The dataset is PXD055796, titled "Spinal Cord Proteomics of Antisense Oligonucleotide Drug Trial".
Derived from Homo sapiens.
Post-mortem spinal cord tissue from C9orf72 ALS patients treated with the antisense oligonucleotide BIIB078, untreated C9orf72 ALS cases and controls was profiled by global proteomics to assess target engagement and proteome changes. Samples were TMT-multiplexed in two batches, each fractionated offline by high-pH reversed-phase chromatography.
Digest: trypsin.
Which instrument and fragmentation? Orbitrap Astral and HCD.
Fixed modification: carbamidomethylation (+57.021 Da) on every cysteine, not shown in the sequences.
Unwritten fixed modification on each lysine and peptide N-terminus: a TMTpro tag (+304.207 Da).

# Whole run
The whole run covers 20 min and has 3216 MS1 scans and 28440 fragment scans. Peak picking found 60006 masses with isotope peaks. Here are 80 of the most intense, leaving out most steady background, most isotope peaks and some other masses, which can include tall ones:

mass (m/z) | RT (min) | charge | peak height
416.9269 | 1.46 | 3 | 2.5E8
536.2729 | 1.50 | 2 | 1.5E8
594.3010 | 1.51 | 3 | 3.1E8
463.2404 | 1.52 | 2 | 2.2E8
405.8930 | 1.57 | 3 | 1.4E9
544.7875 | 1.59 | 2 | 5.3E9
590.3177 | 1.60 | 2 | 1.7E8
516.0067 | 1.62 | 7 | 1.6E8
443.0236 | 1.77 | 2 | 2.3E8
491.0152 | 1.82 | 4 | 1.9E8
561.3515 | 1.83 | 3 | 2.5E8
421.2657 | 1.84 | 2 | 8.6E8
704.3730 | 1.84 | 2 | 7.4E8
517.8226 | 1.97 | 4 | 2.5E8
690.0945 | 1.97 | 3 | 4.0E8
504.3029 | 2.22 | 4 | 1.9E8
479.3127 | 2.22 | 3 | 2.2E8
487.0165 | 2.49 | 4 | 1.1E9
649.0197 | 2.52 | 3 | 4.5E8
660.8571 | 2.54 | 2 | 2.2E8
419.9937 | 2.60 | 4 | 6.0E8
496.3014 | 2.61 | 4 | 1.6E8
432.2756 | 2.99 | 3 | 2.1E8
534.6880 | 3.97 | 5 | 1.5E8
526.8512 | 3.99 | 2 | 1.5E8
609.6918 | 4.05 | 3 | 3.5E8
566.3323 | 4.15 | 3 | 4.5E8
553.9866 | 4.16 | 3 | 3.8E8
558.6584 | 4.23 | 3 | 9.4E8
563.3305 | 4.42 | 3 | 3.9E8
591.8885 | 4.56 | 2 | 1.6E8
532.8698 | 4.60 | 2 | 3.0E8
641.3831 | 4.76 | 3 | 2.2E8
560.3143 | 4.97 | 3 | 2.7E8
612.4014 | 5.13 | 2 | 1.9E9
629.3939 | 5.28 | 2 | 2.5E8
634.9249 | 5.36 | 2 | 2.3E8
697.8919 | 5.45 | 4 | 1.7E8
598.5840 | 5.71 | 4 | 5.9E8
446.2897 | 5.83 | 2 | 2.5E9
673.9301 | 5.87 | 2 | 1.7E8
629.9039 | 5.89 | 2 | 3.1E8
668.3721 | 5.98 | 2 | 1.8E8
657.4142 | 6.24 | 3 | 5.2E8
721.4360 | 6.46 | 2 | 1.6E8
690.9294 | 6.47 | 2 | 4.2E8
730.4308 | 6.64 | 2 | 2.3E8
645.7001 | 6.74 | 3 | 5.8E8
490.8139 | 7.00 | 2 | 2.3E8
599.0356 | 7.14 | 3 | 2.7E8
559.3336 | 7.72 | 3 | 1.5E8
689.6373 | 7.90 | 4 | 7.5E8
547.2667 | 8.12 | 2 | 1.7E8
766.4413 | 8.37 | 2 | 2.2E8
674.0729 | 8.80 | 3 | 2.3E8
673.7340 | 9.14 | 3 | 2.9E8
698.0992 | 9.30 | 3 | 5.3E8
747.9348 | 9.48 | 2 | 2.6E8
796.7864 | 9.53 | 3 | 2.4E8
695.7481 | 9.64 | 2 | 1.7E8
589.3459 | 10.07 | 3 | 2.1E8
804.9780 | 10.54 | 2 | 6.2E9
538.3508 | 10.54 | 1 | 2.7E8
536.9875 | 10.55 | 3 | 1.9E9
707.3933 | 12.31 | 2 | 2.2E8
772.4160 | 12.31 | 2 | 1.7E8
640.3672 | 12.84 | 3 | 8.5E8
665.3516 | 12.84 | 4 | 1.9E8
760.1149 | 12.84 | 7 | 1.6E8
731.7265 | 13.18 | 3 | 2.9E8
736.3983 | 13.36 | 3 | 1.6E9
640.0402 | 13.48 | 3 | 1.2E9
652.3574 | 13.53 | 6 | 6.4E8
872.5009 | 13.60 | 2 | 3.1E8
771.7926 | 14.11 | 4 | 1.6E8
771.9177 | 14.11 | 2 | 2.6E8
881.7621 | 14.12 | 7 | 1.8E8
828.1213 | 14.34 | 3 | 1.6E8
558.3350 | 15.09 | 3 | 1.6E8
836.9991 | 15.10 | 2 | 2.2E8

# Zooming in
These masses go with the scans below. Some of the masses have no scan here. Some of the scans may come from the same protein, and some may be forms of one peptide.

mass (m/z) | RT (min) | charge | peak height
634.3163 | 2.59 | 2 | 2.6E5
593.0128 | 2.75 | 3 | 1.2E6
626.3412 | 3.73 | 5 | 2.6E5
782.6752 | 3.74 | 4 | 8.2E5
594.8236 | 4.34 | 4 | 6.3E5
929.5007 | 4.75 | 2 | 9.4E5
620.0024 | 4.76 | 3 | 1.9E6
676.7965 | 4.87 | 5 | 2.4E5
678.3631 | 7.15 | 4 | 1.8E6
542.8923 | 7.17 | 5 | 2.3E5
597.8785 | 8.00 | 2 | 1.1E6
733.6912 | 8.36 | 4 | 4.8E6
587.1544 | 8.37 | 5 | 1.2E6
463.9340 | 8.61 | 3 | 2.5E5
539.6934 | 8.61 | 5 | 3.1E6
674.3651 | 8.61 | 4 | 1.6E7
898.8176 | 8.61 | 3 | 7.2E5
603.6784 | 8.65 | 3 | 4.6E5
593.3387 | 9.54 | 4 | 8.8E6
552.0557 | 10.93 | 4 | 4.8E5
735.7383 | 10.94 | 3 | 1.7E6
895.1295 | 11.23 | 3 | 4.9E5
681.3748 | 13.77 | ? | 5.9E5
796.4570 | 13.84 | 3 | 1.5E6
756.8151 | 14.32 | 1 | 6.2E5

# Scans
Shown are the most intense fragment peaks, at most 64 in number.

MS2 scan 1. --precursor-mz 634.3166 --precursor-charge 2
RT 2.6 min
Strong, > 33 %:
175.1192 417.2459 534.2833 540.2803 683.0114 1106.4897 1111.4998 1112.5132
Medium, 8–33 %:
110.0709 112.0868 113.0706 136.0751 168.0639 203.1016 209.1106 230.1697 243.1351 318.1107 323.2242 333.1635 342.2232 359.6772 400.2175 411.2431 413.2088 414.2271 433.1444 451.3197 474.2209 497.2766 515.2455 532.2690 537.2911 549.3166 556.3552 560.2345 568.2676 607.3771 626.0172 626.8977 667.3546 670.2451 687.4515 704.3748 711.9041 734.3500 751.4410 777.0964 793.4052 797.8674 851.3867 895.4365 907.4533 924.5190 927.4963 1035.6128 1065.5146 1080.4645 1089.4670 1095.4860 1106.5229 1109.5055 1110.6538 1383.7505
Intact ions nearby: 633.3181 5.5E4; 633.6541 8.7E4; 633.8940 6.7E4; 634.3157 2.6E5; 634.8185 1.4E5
Top hit: NDMADLER (95%)
Peak labels: 175.1192 y1+ +R | 417.2459 y3+ +LE | 532.2690 y4+ +D | 734.3500 y6+ +MA | 534.2833 b2+ +ND | 851.3867 b5+ +MAD | 400.2175 y3-NH3+ | 515.2455 y4-NH3+ | 318.1107 int(DMA) | 112.0868 R-NH3 immonium

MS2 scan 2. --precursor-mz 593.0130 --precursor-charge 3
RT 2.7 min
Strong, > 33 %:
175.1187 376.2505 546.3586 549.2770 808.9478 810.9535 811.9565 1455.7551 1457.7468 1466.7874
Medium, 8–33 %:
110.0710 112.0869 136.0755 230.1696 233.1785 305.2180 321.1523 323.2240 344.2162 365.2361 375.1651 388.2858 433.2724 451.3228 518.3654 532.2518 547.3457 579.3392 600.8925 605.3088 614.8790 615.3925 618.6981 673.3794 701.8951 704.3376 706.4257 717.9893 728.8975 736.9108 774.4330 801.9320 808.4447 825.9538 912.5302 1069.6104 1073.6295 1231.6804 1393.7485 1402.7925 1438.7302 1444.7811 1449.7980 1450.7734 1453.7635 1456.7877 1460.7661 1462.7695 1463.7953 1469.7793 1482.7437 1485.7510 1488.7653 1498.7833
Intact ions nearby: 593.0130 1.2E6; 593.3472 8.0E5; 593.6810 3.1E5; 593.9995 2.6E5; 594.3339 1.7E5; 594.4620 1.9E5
Top hit: AGIYSKPGGYR (98%)
Peak labels: 175.1187 y1+ +R | 549.2770 y5+ | 1231.6804 y8+ +YSK | 376.2505 b1+ +A | 433.2724 b2+ +G | 546.3586 b3+ +I | 614.8790 b6++ +YSK | 321.1523 y2-NH3+ | 532.2518 y5-NH3+ | 518.3654 a3+ | 375.1651 int(PGGY) | 112.0869 R-NH3 immonium | 136.0755 Y immonium

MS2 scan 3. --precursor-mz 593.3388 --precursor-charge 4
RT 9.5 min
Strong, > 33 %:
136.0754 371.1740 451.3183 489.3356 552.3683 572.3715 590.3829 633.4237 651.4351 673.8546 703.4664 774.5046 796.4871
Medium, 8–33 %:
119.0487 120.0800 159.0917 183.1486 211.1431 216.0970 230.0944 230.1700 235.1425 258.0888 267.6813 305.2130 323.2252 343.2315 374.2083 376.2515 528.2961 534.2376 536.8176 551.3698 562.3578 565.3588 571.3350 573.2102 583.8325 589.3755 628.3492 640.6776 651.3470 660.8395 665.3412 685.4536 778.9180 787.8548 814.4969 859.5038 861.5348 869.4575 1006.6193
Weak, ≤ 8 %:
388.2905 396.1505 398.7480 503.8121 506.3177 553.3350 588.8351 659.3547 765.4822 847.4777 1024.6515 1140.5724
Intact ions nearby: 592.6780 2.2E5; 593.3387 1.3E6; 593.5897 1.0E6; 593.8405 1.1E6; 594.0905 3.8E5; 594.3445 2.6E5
Top hit: unassigned

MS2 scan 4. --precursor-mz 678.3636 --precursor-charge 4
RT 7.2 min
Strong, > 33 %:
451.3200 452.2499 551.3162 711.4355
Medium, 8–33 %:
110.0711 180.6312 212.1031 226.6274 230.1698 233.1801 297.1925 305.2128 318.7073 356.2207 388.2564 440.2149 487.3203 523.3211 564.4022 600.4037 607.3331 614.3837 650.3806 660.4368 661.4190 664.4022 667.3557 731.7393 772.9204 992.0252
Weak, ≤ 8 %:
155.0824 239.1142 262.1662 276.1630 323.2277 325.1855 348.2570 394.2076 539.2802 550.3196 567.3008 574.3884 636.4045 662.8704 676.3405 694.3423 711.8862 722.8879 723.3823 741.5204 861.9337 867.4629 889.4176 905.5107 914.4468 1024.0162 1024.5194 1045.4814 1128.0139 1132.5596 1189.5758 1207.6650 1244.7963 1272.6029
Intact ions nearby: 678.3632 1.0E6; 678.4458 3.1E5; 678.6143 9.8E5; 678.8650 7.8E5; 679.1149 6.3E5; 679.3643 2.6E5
Top hit: M(+15.99)VIPGGIDVHTHFQM(+15.99)PYK (90%)
Peak labels: 451.3200 y1+ +K | 614.3837 y2+ +Y | 711.4355 y3+ +P | 356.2207 y3++ | 567.3008 y6++ +FQM(+15.99) | 861.9337 y11++ | 1024.0162 y15++ | 452.2499 b1+ +M(+15.99) | 551.3162 b2+ +V | 664.4022 b3+ +I | 992.0252 y15-CH4SO++ | 487.3203 b2-CH4SO+ | 600.4037 b3-CH4SO+ | 711.8862 b11-H2O++ | 523.3211 a2+ | 636.4045 a3+ | 155.0824 int(PG) | 212.1031 int(PGG) | 239.1142 int(HT) | 325.1855 int(IPGG) | 440.2149 int(PGGID) | 539.2802 int(PGGIDV) | 110.0711 H immonium | 305.2128 intact tag | 1024.5194 y15++ 13C

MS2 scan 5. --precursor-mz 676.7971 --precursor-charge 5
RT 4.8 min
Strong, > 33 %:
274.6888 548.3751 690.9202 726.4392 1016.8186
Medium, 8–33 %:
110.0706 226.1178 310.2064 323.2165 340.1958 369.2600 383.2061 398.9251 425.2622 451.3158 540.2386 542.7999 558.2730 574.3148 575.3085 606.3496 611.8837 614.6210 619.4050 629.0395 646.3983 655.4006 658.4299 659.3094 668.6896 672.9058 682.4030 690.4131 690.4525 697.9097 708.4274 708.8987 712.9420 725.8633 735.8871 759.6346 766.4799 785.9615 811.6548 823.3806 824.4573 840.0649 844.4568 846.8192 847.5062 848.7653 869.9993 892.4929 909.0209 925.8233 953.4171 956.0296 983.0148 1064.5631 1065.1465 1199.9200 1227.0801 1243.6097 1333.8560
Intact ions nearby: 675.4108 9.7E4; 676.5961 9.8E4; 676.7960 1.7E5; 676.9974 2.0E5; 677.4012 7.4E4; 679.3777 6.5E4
Top hit: KPLTSSSAAPQ(+0.98)RPISTQRTAAAPK at M+2 (35%) / KPLTSSSAAPQRPISTQ(+0.98)RTAAAPK at M+2 (30%) / KPLTSSSAAPQRPISTQRTAAAPK at M+3 (15%)
Peak labels, taking the likeliest candidate: 451.3158 y1+ +K | 548.3751 y2+ +P | 274.6888 y2++ | 619.4050 y3+ +A | 310.2064 y3++ | 690.4525 y4+ +A | 369.2600 b1++ +K | 611.8837 b6++ | 655.4006 b7++ +S | 690.9202 b8++ +A | 726.4392 b9++ +A | 646.3983 b7-H2O++ | 682.4030 b8-NH3++ | 909.0209 b12-NH3++

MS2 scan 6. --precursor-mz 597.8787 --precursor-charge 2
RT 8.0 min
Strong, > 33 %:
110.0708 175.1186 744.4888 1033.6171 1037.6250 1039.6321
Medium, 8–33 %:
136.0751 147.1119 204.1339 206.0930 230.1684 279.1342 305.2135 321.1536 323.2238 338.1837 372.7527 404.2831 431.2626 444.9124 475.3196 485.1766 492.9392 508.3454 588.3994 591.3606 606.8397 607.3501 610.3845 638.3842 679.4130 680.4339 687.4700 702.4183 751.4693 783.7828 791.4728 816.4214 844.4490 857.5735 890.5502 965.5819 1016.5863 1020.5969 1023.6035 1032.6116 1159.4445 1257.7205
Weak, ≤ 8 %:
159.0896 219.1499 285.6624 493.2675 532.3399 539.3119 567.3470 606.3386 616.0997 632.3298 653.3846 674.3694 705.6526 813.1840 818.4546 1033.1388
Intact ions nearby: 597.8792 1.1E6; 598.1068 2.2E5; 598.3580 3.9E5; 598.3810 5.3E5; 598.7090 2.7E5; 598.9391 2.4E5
Top hit: VAIVGLYR (99%)
Peak labels: 175.1186 y1+ +R | 338.1837 y2+ +Y | 607.3501 y5+ +VGL | 791.4728 y7+ +AI | 404.2831 b1+ +V | 475.3196 b2+ +A | 588.3994 b3+ +I | 687.4700 b4+ +V | 744.4888 b5+ +G | 857.5735 b6+ +L | 321.1536 y2-NH3+ | 136.0751 Y immonium | 305.2135 intact tag

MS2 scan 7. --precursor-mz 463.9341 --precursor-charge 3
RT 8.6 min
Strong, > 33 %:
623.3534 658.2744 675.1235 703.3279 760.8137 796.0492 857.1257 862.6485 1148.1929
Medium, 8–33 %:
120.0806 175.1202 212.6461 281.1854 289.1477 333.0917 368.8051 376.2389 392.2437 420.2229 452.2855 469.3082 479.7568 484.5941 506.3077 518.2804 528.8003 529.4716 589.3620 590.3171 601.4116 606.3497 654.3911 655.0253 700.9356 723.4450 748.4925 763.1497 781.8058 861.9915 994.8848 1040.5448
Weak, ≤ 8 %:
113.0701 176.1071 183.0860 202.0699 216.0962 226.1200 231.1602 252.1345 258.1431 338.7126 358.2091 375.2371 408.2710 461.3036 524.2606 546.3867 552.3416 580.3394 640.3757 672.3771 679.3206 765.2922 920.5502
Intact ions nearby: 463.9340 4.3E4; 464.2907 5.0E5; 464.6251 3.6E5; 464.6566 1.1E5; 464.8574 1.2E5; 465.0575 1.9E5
Top hit: FQSVFTVTR at M+1 (55%)
Peak labels: 175.1202 y1+ +R | 375.2371 y3+ +VT | 623.3534 y5+ +FT | 452.2855 b1+ +F | 580.3394 b2+ +Q | 358.2091 y3-NH3+ | 120.0806 F immonium

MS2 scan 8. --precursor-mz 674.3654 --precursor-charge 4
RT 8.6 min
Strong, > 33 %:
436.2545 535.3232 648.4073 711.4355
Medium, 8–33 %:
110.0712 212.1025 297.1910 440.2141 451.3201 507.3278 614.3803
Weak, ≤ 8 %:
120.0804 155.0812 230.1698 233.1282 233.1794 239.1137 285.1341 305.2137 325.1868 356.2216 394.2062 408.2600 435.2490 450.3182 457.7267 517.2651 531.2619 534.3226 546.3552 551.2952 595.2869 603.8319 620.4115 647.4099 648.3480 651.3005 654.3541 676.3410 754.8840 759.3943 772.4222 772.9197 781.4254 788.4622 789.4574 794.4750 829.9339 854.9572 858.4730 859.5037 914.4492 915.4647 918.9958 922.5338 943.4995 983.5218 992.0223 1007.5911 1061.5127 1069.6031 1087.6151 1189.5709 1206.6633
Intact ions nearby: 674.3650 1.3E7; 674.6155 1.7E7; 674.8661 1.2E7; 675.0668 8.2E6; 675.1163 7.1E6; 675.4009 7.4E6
Against scan 4, this peptide measures about 15.99 Da lighter. The peaks in common include scan 4's y1+, y2+, y3+ and y3++. Shifted by that mass: that scan's b1+ to 436.2545, b2+ to 535.3232, b3+ to 648.4073.
Top hit: MVIPGGIDVHTHFQM(+15.99)PYK (99%)
Peak labels: 451.3201 y1+ +K | 614.3803 y2+ +Y | 711.4355 y3+ +P | 356.2216 y3++ | 858.4730 y4+ +M(+15.99) | 754.8840 y9++ | 436.2545 b1+ +M | 535.3232 b2+ +V | 648.4073 b3+ +I | 859.5037 b6+ +PGG | 1087.6151 b8+ +ID | 781.4254 b12++ | 854.9572 b13++ +F | 918.9958 b14++ +Q | 794.4750 y4-CH4SO+ | 922.5338 y5-CH4SO+ | 1206.6633 y7-CH4SO+ | 1069.6031 b8-H2O+ | 772.4222 b12-H2O++ | 408.2600 a1+ | 507.3278 a2+ | 620.4115 a3+ | 155.0812 int(PG) | 212.1025 int(PGG) | 239.1137 int(HT) | 285.1341 int(HF) | 325.1868 int(IPGG) | 440.2141 int(PGGID) | 110.0712 H immonium | 120.0804 F immonium | 305.2137 intact tag | 772.9197 b12-H2O++ 13C

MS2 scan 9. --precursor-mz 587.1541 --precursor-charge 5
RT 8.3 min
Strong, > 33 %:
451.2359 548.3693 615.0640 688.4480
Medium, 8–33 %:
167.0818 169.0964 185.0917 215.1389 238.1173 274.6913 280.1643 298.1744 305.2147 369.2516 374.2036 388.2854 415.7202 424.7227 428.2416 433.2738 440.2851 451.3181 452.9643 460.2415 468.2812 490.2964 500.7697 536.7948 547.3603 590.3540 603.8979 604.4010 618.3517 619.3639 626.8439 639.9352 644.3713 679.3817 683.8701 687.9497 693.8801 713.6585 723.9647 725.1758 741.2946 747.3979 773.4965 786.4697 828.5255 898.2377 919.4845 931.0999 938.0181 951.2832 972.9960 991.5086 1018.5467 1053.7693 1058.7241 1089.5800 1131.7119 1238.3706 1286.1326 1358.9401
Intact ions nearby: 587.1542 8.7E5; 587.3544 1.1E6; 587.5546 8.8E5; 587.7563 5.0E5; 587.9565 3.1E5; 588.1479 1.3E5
Top hit: QGQETAVAPSLVAPALNKPK (99%)
Peak labels: 451.3181 y1+ +K | 548.3693 y2+ +P | 274.6913 y2++ | 604.4010 y5++ +LNK | 639.9352 y6++ +A | 688.4480 y7++ +P | 723.9647 y8++ +A | 773.4965 y9++ +V | 615.0640 y12+++ +PSL | 433.2738 b1+ +Q | 490.2964 b2+ +G | 618.3517 b3+ +Q | 747.3979 b4+ +E | 919.4845 b6+ +TA | 1018.5467 b7+ +V | 1089.5800 b8+ +A | 590.3540 a3+ | 280.1643 int(PSL-H2O) | 298.1744 int(PSL) | 468.2812 int(PSLVA) | 828.5255 int(PALNK) | 305.2147 intact tag

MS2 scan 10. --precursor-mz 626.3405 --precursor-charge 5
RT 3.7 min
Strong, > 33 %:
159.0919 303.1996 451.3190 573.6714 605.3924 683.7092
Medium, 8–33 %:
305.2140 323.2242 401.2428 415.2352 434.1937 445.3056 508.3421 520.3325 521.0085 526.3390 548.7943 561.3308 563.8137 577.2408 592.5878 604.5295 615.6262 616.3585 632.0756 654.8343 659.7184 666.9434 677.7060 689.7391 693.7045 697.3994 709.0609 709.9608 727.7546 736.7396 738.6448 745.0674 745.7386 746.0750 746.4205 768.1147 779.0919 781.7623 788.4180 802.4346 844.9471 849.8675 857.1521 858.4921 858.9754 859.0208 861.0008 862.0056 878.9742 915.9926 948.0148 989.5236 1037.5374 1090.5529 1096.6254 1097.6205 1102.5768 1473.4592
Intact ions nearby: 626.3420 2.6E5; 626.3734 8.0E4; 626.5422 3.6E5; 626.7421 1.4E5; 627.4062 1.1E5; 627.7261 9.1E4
Top hit: YKKPECQSDWQCPGK (99%)
Peak labels: 451.3190 y1+ +K | 508.3421 y2+ +G | 605.3924 y3+ +P | 303.1996 y3++ | 666.9434 b3++ +YKK | 520.3325 b5+++ +PE | 573.6714 b6+++ +C | 616.3585 b7+++ +Q | 683.7092 b9+++ +SD | 745.7386 b10+++ +W | 788.4180 b11+++ +Q | 159.0919 W immonium | 305.2140 intact tag | 746.0750 b10+++ 13C

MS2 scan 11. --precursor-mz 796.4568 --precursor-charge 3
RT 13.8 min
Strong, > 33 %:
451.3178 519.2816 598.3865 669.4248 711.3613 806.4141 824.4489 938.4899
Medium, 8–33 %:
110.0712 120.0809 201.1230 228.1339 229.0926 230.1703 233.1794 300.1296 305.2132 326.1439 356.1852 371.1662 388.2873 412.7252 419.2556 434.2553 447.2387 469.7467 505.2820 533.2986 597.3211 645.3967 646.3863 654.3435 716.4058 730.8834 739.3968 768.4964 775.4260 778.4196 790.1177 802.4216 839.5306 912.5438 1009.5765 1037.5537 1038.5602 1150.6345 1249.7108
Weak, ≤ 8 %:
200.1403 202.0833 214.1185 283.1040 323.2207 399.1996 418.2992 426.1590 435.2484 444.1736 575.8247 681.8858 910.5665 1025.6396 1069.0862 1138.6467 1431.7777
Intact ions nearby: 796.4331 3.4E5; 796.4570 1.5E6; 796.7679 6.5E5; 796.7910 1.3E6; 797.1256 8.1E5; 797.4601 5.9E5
Top hit: EYGGLNVLVNNAAVAFK (99%)
Peak labels: 451.3178 y1+ +K | 598.3865 y2+ +F | 669.4248 y3+ +A | 768.4964 y4+ +V | 839.5306 y5+ +A | 910.5665 y6+ +A | 1138.6467 y8+ +NN | 434.2553 b1+ +E | 597.3211 b2+ +Y | 654.3435 b3+ +G | 711.3613 b4+ +G | 824.4489 b5+ +L | 938.4899 b6+ +N | 1037.5537 b7+ +V | 1150.6345 b8+ +L | 1249.7108 b9+ +V | 200.1403 int(LN-CO) | 214.1185 int(NV) | 228.1339 int(LN) | 229.0926 int(NN) | 300.1296 int(NNA) | 371.1662 int(NNAA) | 399.1996 int(VNNA) | 120.0809 F immonium | 305.2132 intact tag | 1038.5602 b7+ 13C

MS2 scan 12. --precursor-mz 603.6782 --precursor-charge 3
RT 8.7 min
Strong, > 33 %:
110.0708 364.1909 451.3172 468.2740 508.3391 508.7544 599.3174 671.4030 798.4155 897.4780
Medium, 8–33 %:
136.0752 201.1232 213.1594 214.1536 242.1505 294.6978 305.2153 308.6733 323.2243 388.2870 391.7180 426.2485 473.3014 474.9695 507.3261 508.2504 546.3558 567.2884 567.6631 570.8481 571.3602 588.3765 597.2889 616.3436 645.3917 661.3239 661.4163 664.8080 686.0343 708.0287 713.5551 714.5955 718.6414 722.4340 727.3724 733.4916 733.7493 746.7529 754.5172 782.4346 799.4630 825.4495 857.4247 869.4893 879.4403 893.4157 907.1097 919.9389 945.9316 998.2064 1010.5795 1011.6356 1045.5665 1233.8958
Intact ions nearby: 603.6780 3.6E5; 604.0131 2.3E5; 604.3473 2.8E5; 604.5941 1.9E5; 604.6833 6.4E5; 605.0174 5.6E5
Top hit: YMQAVIQYGK (99%)
Peak labels: 451.3172 y1+ +K | 508.3391 y2+ +G | 671.4030 y3+ +Y | 799.4630 y4+ +Q | 468.2740 b1+ +Y | 599.3174 b2+ +M | 727.3724 b3+ +Q | 798.4155 b4+ +A | 897.4780 b5+ +V | 1010.5795 b6+ +I | 782.4346 y4-NH3+ | 391.7180 y4-NH3++ | 869.4893 a5+ | 213.1594 int(VI) | 214.1536 int(IQ-CO) | 242.1505 int(IQ) | 136.0752 Y immonium | 305.2153 intact tag

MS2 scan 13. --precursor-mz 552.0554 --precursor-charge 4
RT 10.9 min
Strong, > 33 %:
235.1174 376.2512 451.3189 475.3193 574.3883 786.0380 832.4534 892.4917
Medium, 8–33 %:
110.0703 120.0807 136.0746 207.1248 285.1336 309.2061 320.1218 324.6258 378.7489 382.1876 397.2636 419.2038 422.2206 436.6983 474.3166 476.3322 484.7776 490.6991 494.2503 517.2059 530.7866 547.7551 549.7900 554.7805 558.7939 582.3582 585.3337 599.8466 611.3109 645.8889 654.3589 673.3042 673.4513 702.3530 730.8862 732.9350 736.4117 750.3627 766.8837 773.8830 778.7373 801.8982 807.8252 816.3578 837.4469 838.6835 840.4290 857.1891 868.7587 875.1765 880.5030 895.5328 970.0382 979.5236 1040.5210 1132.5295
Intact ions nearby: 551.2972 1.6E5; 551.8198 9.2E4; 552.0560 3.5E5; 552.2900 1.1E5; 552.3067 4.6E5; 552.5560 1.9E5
Top hit: AVVVGFDPHFSYMK (99%)
Peak labels: 451.3189 y1+ +K | 582.3582 y2+ +M | 832.4534 y4+ +SY | 979.5236 y5+ +F | 558.7939 y6++ +H | 766.8837 y10++ | 376.2512 b1+ +A | 475.3193 b2+ +V | 574.3883 b3+ +V | 673.4513 b4+ +V | 549.7900 y6-H2O++ | 207.1248 int(PH-CO) | 235.1174 int(PH) | 285.1336 int(HF) | 320.1218 int(GFD) | 382.1876 int(PHF) | 110.0703 H immonium | 120.0807 F immonium | 136.0746 Y immonium

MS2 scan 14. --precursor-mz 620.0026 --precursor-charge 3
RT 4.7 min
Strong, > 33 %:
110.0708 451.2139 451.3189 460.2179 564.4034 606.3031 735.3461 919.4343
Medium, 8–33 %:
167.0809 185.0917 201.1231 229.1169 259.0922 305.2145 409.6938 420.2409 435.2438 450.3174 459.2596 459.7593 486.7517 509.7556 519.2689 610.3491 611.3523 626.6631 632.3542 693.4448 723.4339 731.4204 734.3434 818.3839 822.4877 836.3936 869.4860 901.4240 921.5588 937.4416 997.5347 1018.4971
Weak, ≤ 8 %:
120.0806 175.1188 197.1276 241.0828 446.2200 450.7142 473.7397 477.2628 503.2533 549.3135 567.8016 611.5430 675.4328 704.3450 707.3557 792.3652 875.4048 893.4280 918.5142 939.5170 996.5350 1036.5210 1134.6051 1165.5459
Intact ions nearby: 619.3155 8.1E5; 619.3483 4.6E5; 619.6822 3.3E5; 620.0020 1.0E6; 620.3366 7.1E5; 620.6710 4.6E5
Top hit: DGEETTVEEIK (99%)
Peak labels: 451.3189 y1+ +K | 564.4034 y2+ +I | 693.4448 y3+ +E | 822.4877 y4+ +E | 921.5588 y5+ +V | 420.2409 b1+ +D | 477.2628 b2+ +G | 606.3031 b3+ +E | 735.3461 b4+ +E | 836.3936 b5+ +T | 937.4416 b6+ +T | 1165.5459 b8+ +VE | 675.4328 y3-H2O+ | 818.3839 b5-H2O+ | 919.4343 b6-H2O+ | 1018.4971 b7-H2O+ | 707.3557 a4+ | 201.1231 int(TV) | 229.1169 int(VE) | 241.0828 int(EE-H2O) | 259.0922 int(EE) | 305.2145 intact tag

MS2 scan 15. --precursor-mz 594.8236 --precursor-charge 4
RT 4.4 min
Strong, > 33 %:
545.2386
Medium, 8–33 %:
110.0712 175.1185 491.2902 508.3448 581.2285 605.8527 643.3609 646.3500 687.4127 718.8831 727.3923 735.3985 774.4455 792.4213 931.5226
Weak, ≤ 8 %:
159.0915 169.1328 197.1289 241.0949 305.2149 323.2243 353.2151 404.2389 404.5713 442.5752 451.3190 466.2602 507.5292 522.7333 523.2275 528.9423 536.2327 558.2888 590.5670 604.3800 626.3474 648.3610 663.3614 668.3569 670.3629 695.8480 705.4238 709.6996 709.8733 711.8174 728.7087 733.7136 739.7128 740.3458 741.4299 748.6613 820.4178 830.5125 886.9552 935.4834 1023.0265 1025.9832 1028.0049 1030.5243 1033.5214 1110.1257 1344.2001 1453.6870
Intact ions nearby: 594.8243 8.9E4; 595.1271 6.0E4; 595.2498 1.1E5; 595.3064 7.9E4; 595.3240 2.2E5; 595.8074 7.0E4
Top hit: WLTSMQDHSRPPQGK (99%)
Peak labels: 451.3190 y1+ +K | 508.3448 y2+ +G | 830.5125 y5+ +PPQ | 605.8527 y8++ +HSR | 404.2389 y8+++ | 663.3614 y9++ +D | 442.5752 y9+++ | 727.3923 y10++ +Q | 528.9423 y11+++ +M | 886.9552 y13++ +TS | 491.2902 b1+ +W | 604.3800 b2+ +L | 705.4238 b3+ +T | 695.8480 b9++ | 718.8831 y10-NH3++ | 687.4127 b3-H2O+ | 774.4455 b4-H2O+ | 590.5670 precursor-NH3++++ | 110.0712 H immonium | 159.0915 W immonium | 305.2149 intact tag | 404.5713 y8+++ 13C

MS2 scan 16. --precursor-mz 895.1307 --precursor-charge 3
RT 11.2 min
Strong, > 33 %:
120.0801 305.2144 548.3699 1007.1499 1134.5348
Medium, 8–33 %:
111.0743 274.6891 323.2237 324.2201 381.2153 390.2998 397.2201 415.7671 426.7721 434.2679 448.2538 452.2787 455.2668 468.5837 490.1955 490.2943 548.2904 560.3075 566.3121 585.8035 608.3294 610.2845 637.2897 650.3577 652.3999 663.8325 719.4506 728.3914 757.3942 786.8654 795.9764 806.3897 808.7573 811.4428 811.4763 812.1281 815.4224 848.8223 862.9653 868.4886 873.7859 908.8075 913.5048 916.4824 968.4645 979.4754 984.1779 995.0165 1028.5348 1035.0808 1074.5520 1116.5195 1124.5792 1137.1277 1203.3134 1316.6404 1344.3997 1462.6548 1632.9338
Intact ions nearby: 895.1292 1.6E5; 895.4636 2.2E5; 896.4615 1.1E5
Top hit: no confident match

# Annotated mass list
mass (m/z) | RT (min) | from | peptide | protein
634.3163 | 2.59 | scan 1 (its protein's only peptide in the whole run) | NDMADLER | SPTLC1 (rests on one peptide)
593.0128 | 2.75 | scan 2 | AGIYSKPGGYR | GBP1
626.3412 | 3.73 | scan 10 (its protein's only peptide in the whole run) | YKKPECQSDWQCPGK | SLPI (rests on one peptide)
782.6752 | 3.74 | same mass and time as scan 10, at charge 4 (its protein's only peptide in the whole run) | YKKPECQSDWQCPGK | SLPI (rests on one peptide)
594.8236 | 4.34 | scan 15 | WLTSMQDHSRPPQGK | GEMIN5
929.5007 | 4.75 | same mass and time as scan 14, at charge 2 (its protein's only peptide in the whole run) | DGEETTVEEIK | ACSF2 (rests on one peptide)
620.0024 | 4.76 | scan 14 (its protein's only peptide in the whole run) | DGEETTVEEIK | ACSF2 (rests on one peptide)
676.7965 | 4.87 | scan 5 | KPLTSSSAAPQ(+0.98)RPISTQRTAAAPK at M+2 (only a guess) | MAPRE1, if the peptide is right
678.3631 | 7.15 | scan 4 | M(+15.99)VIPGGIDVHTHFQM(+15.99)PYK | DPYSL3
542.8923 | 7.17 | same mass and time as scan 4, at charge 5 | M(+15.99)VIPGGIDVHTHFQM(+15.99)PYK | DPYSL3
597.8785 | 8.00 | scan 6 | VAIVGLYR | GBP1 (or a close relative)
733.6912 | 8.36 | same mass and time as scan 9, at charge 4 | QGQETAVAPSLVAPALNKPK | MAPRE1
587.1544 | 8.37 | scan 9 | QGQETAVAPSLVAPALNKPK | MAPRE1
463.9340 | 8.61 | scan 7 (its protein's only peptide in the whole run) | FQSVFTVTR at M+1 (uncertain) | C1QC, if the peptide is right (rests on one peptide)
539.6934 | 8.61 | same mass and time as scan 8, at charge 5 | MVIPGGIDVHTHFQM(+15.99)PYK | DPYSL3
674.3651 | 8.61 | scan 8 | MVIPGGIDVHTHFQM(+15.99)PYK | DPYSL3
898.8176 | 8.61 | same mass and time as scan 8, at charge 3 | MVIPGGIDVHTHFQM(+15.99)PYK | DPYSL3
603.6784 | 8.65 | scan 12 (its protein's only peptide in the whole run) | YMQAVIQYGK | FKBP5 (rests on one peptide)
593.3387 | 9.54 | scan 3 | unknown | -
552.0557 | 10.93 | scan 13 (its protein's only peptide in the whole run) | AVVVGFDPHFSYMK | PGP (rests on one peptide)
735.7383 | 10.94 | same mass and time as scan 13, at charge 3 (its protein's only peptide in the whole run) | AVVVGFDPHFSYMK | PGP (rests on one peptide)
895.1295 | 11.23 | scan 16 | unknown | -
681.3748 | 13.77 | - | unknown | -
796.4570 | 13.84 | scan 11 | EYGGLNVLVNNAAVAFK | CBR3
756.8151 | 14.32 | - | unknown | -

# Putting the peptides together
- Scans 2 and 6: 2 peptides of Guanylate-binding protein 1 (GBP1, P32455). These scans cover residues 41-48 and 424-434 of its 592 residues. 1 of the peptides could also come from a close relative.